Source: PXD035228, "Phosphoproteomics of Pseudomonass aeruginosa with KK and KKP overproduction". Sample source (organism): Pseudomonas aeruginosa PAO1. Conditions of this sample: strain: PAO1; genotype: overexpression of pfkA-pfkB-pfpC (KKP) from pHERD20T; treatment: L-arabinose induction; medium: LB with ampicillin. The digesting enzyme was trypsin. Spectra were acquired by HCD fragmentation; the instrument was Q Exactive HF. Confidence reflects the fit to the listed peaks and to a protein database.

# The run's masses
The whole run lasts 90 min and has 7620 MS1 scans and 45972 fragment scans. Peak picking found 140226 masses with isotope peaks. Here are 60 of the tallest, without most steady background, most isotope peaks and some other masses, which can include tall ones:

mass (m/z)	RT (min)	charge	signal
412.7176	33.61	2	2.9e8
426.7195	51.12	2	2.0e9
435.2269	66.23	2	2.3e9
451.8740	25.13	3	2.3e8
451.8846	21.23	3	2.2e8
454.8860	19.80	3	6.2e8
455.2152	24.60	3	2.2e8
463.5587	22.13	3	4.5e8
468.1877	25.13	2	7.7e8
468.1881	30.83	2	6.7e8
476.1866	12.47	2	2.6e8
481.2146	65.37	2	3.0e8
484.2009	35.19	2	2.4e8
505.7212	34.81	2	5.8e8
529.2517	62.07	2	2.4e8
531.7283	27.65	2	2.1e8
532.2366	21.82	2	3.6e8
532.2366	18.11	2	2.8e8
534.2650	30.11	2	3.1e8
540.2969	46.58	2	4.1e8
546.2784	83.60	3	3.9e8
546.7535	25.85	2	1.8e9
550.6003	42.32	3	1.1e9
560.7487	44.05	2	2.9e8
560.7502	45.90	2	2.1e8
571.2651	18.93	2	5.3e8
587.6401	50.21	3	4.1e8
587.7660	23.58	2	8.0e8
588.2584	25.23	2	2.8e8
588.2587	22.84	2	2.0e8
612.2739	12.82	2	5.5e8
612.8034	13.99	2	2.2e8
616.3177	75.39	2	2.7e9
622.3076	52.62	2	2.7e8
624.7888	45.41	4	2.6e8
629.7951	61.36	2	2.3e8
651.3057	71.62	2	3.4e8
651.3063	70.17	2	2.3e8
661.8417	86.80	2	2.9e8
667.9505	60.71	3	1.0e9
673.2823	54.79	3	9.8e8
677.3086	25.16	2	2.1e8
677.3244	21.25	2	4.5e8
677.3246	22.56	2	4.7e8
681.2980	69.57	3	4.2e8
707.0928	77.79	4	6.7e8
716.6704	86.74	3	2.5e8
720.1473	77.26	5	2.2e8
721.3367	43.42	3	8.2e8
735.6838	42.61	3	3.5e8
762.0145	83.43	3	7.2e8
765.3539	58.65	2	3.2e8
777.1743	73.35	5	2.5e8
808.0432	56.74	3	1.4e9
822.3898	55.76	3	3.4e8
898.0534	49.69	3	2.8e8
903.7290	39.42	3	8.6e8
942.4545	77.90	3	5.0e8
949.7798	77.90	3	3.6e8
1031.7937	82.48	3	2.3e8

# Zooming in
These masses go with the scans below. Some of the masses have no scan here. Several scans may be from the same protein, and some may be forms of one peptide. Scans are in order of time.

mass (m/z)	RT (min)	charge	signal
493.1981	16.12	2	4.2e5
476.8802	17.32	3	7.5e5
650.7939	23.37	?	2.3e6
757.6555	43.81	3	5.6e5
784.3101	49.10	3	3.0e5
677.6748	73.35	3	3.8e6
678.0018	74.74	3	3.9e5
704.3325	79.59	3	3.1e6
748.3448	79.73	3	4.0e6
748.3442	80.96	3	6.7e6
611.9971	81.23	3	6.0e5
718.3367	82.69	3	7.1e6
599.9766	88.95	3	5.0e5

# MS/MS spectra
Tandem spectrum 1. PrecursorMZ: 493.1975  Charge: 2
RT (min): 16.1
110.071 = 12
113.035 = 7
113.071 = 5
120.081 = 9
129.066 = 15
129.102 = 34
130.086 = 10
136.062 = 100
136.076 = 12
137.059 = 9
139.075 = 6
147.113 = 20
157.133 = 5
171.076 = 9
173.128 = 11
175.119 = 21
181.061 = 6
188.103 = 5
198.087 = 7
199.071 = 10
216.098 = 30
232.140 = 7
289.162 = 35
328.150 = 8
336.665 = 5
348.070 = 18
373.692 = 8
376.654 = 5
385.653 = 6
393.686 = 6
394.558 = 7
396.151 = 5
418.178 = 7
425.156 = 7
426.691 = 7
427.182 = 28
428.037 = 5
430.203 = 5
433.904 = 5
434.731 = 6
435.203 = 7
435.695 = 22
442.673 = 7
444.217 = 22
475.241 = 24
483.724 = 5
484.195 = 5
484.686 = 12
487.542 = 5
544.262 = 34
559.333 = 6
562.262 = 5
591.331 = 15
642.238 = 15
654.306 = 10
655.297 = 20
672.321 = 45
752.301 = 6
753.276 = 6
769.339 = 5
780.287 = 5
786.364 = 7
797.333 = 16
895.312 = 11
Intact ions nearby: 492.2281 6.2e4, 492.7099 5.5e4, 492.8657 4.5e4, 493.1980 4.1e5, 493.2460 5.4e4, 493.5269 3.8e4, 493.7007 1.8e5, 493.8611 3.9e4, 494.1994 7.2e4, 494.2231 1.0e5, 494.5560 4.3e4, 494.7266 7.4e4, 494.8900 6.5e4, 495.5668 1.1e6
Peak identities: y1 175.119; y2 232.140; y3 289.162; y4 475.241; y5 642.238; y6++ 385.653; y7++ 442.673; b2 216.098; y5-H3PO4 544.262; y6-H3PO4 672.321; y6-NH3 753.276; y6-H3PO4++ 336.665; y7-H3PO4 786.364; y7-H3PO4++ 393.686; b2-H2O 198.087; b2-NH3 199.071; a2 188.103; precursor-H2O++ 484.195; precursor-NH3++ 484.686
Possible sequences:
1) TNQS[Phospho]WGGR 99%

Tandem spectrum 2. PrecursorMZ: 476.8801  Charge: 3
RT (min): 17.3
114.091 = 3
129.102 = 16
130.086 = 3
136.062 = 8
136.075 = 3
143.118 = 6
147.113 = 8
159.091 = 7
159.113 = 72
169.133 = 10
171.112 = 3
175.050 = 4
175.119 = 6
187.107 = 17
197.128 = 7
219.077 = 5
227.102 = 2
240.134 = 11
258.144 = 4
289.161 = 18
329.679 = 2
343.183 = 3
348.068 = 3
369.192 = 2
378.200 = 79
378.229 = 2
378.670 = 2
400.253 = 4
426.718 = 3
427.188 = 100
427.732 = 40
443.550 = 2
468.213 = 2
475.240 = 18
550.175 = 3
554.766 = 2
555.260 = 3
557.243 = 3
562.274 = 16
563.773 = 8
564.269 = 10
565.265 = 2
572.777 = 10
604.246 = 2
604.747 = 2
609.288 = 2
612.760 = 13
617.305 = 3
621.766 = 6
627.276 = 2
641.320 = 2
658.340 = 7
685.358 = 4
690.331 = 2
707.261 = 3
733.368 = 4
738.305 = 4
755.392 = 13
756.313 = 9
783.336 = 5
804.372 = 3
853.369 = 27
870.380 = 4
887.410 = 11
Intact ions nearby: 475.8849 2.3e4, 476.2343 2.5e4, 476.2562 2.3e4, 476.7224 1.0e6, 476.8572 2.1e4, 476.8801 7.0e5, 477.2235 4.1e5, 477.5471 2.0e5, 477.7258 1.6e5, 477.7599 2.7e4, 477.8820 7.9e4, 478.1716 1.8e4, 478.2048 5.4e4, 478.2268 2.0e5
Relative to scan 1, this peptide measures about 443.24 Da heavier. Shared peaks include that scan's y1, y3 and y4.
Peak identities: y1 175.119; y3 289.161; y4 475.240; y5 562.274; y6 690.331; y7 804.372; y9++ 557.243; y10++ 621.766; b2 187.107; y8-H3PO4 887.410; y10-H3PO4++ 572.777; y10-H2O++ 612.760; b6-H3PO4 641.320; a2 159.113; imm(W) 159.091
Possible sequences:
1) SVEKT[Phospho]NQSWGGR 99%

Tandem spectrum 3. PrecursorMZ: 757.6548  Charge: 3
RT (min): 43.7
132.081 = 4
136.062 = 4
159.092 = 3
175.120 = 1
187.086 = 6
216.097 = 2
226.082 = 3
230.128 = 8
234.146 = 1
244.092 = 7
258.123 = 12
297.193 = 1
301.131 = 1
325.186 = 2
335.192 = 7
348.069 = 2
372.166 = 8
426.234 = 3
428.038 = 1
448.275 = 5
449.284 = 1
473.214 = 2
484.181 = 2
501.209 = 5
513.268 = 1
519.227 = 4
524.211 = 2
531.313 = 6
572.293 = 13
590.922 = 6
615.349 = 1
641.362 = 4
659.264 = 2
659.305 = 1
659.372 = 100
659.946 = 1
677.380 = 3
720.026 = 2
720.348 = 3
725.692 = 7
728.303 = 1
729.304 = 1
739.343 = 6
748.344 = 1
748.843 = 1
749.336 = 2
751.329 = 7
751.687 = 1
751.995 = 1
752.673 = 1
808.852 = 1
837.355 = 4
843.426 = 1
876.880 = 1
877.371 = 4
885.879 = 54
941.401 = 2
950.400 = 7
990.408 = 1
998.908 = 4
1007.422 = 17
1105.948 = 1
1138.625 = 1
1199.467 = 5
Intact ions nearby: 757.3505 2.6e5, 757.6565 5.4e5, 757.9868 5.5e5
Peak identities: y1 175.120; y5 572.293; y7 843.426; y13++ 751.329; y15++ 837.355; y16++ 885.879; y17++ 950.400; y18++ 1007.422; b2 258.123; b3 372.166; b4 501.209; b11 1199.467; y16-H2O++ 876.880; y16-NH3++ 877.371; y17-H2O++ 941.401; y18-NH3++ 998.908; b4-NH3 484.181; a2 230.128; a4 473.214; internal NE-CO 216.097; internal NE-H2O 226.082; internal NE 244.092; internal WN 301.131; imm(W) 159.092
Possible sequences:
1) AWNEPGDNSNNNDRDPWGGR 99%

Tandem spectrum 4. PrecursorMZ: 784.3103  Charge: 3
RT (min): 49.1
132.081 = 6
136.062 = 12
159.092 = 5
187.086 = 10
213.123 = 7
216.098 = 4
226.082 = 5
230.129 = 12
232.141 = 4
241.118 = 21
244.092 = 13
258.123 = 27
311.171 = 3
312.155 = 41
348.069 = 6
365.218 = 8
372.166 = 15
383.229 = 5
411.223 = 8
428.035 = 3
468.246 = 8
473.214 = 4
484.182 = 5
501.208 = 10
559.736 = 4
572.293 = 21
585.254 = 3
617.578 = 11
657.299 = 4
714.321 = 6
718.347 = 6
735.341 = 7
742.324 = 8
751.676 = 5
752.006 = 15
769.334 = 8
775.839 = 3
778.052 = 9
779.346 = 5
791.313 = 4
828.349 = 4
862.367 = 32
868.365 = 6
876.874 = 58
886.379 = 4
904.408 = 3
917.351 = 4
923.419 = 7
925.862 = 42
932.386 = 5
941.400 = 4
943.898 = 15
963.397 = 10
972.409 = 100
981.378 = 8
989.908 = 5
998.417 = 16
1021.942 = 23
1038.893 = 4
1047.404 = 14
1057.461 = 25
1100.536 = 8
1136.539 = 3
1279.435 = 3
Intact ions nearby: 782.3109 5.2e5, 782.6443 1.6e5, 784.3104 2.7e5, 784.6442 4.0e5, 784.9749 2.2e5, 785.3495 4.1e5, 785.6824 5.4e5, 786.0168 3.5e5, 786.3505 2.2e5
Relative to scan 3, this peptide measures about 79.97 Da heavier. The peaks in common include that scan's b2, b3, b4 and y5. Moved by the same mass, divided by the ion's charge: scan 3's b11 to 1279.435, y13++ to 791.313, y16++ to 925.862, y18++ to 1047.404.
Peak identities: y2 232.141; y5 572.293; y13++ 791.313; y16++ 925.862; y18++ 1047.404; b2 258.123; b3 372.166; b4 501.208; b11 1279.435; y10-NH3++ 585.254; y13-H3PO4++ 742.324; y15-H3PO4++ 828.349; y16-H3PO4++ 876.874; y16-NH3++ 917.351; y17-H3PO4++ 941.400; y17-H2O++ 981.378; y18-H3PO4++ 998.417; y18-NH3++ 1038.893; b4-NH3 484.182; a2 230.129; a4 473.214; imm(W) 159.092
Possible sequences:
1) AWNEPGDNS[Phospho]NNNDRDPWGGR 90%

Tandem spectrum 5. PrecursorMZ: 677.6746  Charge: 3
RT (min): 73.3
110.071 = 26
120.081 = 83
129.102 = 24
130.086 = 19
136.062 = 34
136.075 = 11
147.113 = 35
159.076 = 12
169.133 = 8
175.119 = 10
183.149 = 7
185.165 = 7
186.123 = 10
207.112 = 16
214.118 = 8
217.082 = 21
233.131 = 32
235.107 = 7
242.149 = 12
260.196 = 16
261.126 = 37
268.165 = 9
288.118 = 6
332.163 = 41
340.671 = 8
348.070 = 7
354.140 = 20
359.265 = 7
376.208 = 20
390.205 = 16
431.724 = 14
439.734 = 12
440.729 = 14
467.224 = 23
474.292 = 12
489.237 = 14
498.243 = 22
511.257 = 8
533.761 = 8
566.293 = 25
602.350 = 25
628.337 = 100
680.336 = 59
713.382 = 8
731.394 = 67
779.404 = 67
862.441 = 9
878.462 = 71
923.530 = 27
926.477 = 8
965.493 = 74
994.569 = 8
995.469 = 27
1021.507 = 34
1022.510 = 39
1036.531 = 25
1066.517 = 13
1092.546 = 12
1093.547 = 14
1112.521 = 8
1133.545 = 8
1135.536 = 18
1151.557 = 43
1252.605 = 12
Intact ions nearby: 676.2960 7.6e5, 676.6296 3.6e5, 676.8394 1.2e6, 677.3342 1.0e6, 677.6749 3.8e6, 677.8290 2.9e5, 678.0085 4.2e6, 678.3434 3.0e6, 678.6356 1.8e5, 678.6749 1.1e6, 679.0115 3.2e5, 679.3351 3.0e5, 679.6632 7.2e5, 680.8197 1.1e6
Peak identities: y1 147.113; y2 260.196; y3 359.265; y4 474.292; y5 602.350; y6 731.394; y7 878.462; y7++ 439.734; y8 965.493; y9 1036.531; y10 1151.557; y11 1252.605; b2 217.082; b3 354.140; b4 467.224; b5 566.293; b6 680.336; b6++ 340.671; b7 779.404; b7++ 390.205; b8++ 440.729; b9 995.469; b9++ 498.243; b10 1066.517; b10++ 533.761; y1-H2O 129.102; y1-NH3 130.086; y6-H2O 713.382; y10-H2O 1133.545; b8-H2O 862.441; b8-H2O++ 431.724; b9-H2O++ 489.237; b11-H2O 1135.536; internal AS 159.076; internal VN-CO 186.123; internal SF-CO 207.112; internal VN 214.118; internal SF 235.107; internal TDA 288.118; imm(H) 110.071; imm(F) 120.081
Possible sequences:
1) SEHIVNVTDASFEQDVLK 99%

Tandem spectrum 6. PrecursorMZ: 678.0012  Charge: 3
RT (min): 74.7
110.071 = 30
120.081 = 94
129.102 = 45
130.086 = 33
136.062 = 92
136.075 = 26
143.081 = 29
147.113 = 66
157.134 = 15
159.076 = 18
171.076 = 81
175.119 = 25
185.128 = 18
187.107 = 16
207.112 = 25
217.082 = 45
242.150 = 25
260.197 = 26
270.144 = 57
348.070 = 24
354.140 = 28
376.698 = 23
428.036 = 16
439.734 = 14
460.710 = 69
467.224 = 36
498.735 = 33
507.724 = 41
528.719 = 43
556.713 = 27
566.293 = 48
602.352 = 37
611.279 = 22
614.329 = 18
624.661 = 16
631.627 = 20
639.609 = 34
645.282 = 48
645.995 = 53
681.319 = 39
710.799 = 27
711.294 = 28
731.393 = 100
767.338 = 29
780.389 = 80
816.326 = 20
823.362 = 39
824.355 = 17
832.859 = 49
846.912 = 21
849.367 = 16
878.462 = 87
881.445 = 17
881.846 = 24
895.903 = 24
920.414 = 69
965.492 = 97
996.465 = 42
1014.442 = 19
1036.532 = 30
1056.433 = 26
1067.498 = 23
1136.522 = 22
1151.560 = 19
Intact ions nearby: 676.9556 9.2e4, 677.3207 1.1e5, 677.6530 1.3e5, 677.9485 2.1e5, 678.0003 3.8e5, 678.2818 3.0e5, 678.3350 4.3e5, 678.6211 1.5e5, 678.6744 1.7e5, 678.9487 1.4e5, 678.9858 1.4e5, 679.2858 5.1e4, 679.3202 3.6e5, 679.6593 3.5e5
Compared with scan 5, the neutral mass is about 0.98 Da heavier. Shared peaks include scan 5's y2, y5, y6, y7, y7++, y8, y9 and y10. Shifted by that mass, divided by the ion's charge: scan 5's b6 to 681.319, b7 to 780.389, b9 to 996.465, b9++ to 498.735, b10 to 1067.498.
Peak identities: y1 147.113; y2 260.197; y5 602.352; y6 731.393; y7 878.462; y7++ 439.734; y8 965.492; y9 1036.532; y10 1151.560; b2 217.082; b3 354.140; b4 467.224; b5 566.293; b6 681.319; b7 780.389; b9 996.465; b9++ 498.735; b10 1067.498; y1-H2O 129.102; y1-NH3 130.086; b11-H2O 1136.522; internal AS 159.076; imm(H) 110.071; imm(F) 120.081
Possible sequences:
1) SEHIVN[Deamidated]VTDASFEQDVLK 99%

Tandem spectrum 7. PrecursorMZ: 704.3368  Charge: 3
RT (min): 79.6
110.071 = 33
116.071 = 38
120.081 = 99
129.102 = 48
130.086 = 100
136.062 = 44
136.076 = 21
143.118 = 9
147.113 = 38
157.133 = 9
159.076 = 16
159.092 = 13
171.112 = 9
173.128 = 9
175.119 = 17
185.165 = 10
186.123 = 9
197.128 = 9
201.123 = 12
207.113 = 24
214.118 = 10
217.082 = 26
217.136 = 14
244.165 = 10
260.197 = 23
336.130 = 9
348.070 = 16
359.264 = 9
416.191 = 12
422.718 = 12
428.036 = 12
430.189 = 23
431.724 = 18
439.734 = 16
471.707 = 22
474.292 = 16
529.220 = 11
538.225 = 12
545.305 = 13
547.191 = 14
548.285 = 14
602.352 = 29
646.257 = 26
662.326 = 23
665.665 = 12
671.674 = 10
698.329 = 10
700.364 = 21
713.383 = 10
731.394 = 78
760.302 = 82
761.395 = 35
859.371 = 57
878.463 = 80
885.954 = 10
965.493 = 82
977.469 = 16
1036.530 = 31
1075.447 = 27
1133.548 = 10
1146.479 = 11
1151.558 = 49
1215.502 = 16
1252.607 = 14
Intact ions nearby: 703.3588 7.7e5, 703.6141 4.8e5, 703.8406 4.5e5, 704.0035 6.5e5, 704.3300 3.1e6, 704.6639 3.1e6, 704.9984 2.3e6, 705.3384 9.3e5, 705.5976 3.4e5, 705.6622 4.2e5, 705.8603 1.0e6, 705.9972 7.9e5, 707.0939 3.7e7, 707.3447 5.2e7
Compared with scan 5, the neutral mass is about 79.99 Da heavier. Recurring here: that scan's y5, y6, y7, y7++, y8, y9, y10 and y11. Shifted by that mass, divided by the ion's charge: that scan's b7 to 859.371, b7++ to 430.189, b9 to 1075.447, b9++ to 538.225, b10 to 1146.479.
Peak identities: y1 147.113; y2 260.197; y3 359.264; y4 474.292; y5 602.352; y6 731.394; y7 878.463; y7++ 439.734; y8 965.493; y9 1036.530; y10 1151.558; y11 1252.607; b4 547.191; b5 646.257; b6 760.302; b7 859.371; b7++ 430.189; b9 1075.447; b9++ 538.225; b10 1146.479; y1-H2O 129.102; y1-NH3 130.086; y6-H2O 713.383; y10-H2O 1133.548; b3-H3PO4 336.130; b5-H3PO4 548.285; b6-H3PO4 662.326; b7-H3PO4 761.395; b8-H3PO4++ 431.724; b8-H2O++ 471.707; b9-H3PO4 977.469; b9-H2O++ 529.220; b11-H2O 1215.502; precursor-H3PO4+++ 671.674; precursor-H2O+++ 698.329; internal AS 159.076; internal VT-CO 173.128; internal VN-CO 186.123; internal VT 201.123; internal VN 214.118; internal TD 217.082; imm(H) 110.071; imm(F) 120.081
Possible sequences:
1) S[Phospho]EHIVNVTDASFEQDVLK 90%

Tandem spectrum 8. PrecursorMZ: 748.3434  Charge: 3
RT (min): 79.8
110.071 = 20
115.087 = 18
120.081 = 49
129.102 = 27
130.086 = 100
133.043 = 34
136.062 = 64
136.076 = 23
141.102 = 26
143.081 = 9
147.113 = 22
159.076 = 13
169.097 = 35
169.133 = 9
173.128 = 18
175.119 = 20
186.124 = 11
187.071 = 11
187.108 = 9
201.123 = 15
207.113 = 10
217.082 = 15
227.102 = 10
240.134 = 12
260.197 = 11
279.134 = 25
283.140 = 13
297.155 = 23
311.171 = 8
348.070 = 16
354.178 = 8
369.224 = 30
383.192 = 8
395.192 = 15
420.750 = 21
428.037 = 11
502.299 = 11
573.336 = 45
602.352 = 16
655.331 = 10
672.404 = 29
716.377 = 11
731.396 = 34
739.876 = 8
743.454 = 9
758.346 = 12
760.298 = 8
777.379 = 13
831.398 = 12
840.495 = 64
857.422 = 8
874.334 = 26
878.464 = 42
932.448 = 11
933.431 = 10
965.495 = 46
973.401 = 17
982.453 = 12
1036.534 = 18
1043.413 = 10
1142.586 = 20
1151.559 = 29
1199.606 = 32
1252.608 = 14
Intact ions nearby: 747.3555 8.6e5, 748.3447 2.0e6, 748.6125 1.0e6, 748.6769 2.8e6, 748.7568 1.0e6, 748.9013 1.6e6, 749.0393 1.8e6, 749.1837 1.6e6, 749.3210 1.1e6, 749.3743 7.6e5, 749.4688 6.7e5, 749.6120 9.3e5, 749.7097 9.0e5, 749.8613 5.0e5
Peak identities: y1 147.113; y2 260.197; y5 602.352; y6 731.396; y7 878.464; y8 965.495; y9 1036.534; y10 1151.559; y11 1252.608; y1-H2O 129.102; y1-NH3 130.086; imm(H) 110.071; imm(F) 120.081
Possible sequences:
1) MS[Phospho]EHIVNVTDASFEQDVLK with an M+1 precursor 90%
2) MS[Phospho]EHIVN[Deamidated]VTDASFEQDVLK 5%
The 1 Da shift has two readings: isotope or deamidation.

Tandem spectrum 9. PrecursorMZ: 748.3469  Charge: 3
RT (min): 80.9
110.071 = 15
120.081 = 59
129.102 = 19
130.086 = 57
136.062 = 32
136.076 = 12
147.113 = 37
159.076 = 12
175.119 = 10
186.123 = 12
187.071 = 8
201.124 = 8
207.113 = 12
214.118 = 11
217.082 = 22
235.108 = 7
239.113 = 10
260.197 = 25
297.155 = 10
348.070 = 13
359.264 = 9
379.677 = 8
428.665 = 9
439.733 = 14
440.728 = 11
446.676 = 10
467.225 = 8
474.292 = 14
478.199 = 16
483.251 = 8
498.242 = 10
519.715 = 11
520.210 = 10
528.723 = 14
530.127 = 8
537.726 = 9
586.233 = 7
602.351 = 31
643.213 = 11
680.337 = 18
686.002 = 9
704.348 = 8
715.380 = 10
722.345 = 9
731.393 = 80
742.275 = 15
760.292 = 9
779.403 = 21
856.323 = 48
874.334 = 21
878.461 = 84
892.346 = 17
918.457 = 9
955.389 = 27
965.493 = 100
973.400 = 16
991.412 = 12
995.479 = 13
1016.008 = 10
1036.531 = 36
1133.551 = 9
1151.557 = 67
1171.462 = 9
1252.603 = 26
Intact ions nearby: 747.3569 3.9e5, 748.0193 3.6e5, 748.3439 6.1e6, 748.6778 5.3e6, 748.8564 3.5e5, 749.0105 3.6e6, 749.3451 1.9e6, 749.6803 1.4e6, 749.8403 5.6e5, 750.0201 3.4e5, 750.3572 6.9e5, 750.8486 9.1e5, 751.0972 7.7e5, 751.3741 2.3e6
Peak identities: y1 147.113; y2 260.197; y3 359.264; y4 474.292; y5 602.351; y6 731.393; y7 878.461; y7++ 439.733; y8 965.493; y8++ 483.251; y9 1036.531; y10 1151.557; y11 1252.603; y1-H2O 129.102; y1-NH3 130.086; y10-H2O 1133.551; internal AS 159.076; internal VN-CO 186.123; internal DA 187.071; internal VT 201.124; internal SF-CO 207.113; internal VN 214.118; internal TD 217.082; internal SF 235.108; imm(H) 110.071; imm(F) 120.081
Possible sequences:
1) MS[Phospho]EHIVNVTDASFEQDVLK with an M+1 precursor 90%
2) MS[Phospho]EHIVN[Deamidated]VTDASFEQDVLK 5%
The 1 Da shift has two readings: isotope or deamidation.

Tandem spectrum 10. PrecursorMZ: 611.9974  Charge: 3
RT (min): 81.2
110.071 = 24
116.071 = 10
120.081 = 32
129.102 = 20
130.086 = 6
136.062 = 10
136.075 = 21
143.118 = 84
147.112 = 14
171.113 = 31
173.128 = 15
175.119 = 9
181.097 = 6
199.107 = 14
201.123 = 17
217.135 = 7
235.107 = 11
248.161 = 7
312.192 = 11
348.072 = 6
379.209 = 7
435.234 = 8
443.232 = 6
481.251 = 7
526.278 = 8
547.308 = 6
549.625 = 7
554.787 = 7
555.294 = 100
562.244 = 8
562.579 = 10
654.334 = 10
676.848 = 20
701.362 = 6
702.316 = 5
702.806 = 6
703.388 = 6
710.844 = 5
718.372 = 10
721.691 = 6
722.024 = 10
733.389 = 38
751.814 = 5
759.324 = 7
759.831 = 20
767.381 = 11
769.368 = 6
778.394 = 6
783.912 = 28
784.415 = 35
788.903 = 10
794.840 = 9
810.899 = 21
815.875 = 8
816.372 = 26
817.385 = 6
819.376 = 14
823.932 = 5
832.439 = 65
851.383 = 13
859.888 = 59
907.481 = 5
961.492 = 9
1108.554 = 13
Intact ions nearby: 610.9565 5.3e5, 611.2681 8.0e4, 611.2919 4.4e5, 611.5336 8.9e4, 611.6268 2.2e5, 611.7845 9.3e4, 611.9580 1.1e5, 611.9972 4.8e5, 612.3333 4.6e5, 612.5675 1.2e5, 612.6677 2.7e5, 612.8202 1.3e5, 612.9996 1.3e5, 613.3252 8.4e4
Peak identities: y1 147.112; y2 248.161; y5 547.308; y7 718.372; y9 961.492; y9++ 481.251; y10 1108.554; y10++ 554.787; y12++ 676.848; y13++ 733.389; y14++ 783.912; y15++ 832.439; y15+++ 555.294; b2 171.113; y1-H2O 129.102; y1-NH3 130.086; y2-NH3++ 116.071; y8-NH3 816.372; y15-NH3++ 823.932; a2 143.118; internal PT-H2O 181.097; internal PT 199.107; internal IPT 312.192; internal PTLM 443.232; internal PTLMLF 703.388; imm(F) 120.081; y14++ iso1 784.415
Possible sequences:
1) GIPTLMLFKDGNVEATK 99%

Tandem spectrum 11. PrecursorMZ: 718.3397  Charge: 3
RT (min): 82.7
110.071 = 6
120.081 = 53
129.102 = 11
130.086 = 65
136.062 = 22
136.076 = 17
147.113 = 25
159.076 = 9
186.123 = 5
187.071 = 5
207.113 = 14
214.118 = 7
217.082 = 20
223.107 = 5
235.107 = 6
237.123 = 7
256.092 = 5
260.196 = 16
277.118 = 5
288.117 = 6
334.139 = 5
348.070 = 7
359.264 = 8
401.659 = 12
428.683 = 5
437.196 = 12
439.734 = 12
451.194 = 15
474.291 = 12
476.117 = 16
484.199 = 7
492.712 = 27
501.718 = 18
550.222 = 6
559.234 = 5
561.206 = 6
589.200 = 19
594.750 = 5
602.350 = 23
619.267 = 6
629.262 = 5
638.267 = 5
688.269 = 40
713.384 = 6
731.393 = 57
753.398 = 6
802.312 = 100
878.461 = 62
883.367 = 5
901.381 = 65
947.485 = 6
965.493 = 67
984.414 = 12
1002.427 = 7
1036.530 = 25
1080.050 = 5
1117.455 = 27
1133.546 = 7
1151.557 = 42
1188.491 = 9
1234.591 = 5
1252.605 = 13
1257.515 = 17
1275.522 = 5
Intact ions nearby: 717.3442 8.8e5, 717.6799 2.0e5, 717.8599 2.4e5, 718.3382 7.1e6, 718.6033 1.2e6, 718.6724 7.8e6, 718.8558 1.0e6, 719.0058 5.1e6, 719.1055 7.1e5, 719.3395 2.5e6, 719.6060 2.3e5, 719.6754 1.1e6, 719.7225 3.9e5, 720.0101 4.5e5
Relative to scan 7, the neutral mass is about 42.01 Da heavier. Shared peaks include scan 7's y5, y6, y7, y7++, y8, y9, y10 and y11. Shifted by that mass, divided by the ion's charge: that scan's b4 to 589.200, b5 to 688.269, b6 to 802.312, b7 to 901.381, b7++ to 451.194.
Peak identities: y1 147.113; y2 260.196; y3 359.264; y4 474.291; y5 602.350; y6 731.393; y7 878.461; y7++ 439.734; y8 965.493; y9 1036.530; y10 1151.557; y11 1252.605; b3 476.117; b4 589.200; b5 688.269; b6 802.312; b6++ 401.659; b7 901.381; b7++ 451.194; b8 1002.427; b8++ 501.718; b9 1117.455; b9++ 559.234; b10 1188.491; b10++ 594.750; b11 1275.522; b11++ 638.267; y1-H2O 129.102; y1-NH3 130.086; y6-H2O 713.384; y8-H2O 947.485; y10-H2O 1133.546; y11-H2O 1234.591; b7-H2O 883.367; b8-H2O 984.414; b8-H2O++ 492.712; b9-H2O++ 550.222; b11-H2O 1257.515; b11-H2O++ 629.262; a4 561.206; internal AS 159.076; internal VN-CO 186.123; internal DA 187.071; internal SF-CO 207.113; internal VN 214.118; internal TD 217.082; internal SF 235.107; internal FE 277.118; internal TDA 288.117; imm(H) 110.071; imm(F) 120.081
Possible sequences:
1) [Acetyl]-S[Phospho]EHIVNVTDASFEQDVLK 90%

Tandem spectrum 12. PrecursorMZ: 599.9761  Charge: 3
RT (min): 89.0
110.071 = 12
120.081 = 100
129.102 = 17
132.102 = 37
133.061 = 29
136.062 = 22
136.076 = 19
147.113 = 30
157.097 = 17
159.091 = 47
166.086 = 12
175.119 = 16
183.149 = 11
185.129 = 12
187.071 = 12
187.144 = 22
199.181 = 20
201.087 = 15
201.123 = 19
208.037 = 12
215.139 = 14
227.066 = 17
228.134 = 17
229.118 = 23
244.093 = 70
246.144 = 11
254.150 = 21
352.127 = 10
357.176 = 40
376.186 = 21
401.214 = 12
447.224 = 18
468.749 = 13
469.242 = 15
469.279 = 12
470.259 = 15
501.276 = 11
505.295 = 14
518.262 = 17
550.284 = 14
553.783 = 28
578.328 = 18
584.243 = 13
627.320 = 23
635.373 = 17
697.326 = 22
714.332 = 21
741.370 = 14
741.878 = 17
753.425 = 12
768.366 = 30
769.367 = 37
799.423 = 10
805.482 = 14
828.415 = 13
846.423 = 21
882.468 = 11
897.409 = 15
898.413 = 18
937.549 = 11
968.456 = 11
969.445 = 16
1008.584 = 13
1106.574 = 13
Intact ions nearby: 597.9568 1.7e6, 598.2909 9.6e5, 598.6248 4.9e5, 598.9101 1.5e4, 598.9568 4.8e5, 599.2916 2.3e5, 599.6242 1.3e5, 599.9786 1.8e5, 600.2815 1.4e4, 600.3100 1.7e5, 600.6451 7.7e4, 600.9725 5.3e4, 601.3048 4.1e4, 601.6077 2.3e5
Peak identities: y1 132.102; y2 246.144; b2 157.097; b3 228.134; b10++ 518.262; b11++ 553.783; b12++ 627.320; b14++ 741.370; y2-NH3 229.118; b8-H3PO4 753.425; b10-H3PO4 937.549; b10-H3PO4++ 469.279; b11-H3PO4 1008.584; b12-H3PO4++ 578.328; a2 129.102; internal FLD 376.186; internal AFLD 447.224; imm(F) 120.081; b14++ iso1 741.878
Possible sequences:
1) VGALSKS[Phospho]QLAAFLDANI 65%
2) VGALS[Phospho]KSQLAAFLDANI 30%
Positional isomers that this scan does not fully resolve.

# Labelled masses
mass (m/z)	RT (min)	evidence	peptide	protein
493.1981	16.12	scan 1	TNQS[Phospho]WGGR	argH
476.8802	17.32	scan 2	SVEKT[Phospho]NQSWGGR	argH
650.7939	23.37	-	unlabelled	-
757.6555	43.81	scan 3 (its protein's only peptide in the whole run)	AWNEPGDNSNNNDRDPWGGR	hflK (rests on one peptide)
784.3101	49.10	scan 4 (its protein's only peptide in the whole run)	AWNEPGDNS[Phospho]NNNDRDPWGGR	hflK (rests on one peptide)
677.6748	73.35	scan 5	SEHIVNVTDASFEQDVLK	trxA
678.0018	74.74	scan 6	SEHIVN[Deamidated]VTDASFEQDVLK	trxA
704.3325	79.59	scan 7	S[Phospho]EHIVNVTDASFEQDVLK	trxA
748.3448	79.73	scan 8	MS[Phospho]EHIVNVTDASFEQDVLK with an M+1 precursor	trxA
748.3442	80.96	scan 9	MS[Phospho]EHIVNVTDASFEQDVLK with an M+1 precursor	trxA
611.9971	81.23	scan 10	GIPTLMLFKDGNVEATK	trxA
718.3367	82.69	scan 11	[Acetyl]-S[Phospho]EHIVNVTDASFEQDVLK	trxA
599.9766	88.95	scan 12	VGALSKS[Phospho]QLAAFLDANI (site uncertain)	trxA

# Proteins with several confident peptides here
- Scans 1 and 2: 2 peptides of Argininosuccinate lyase (argH, P50987). These scans cover residues 2-13 of its 464 residues.
- Scans 5, 6, 7, 8, 9, 10, 11 and 12: 4 peptides of Thioredoxin (trxA, Q9X2T1). These scans cover residues 1-19 and 75-108 of its 108 residues.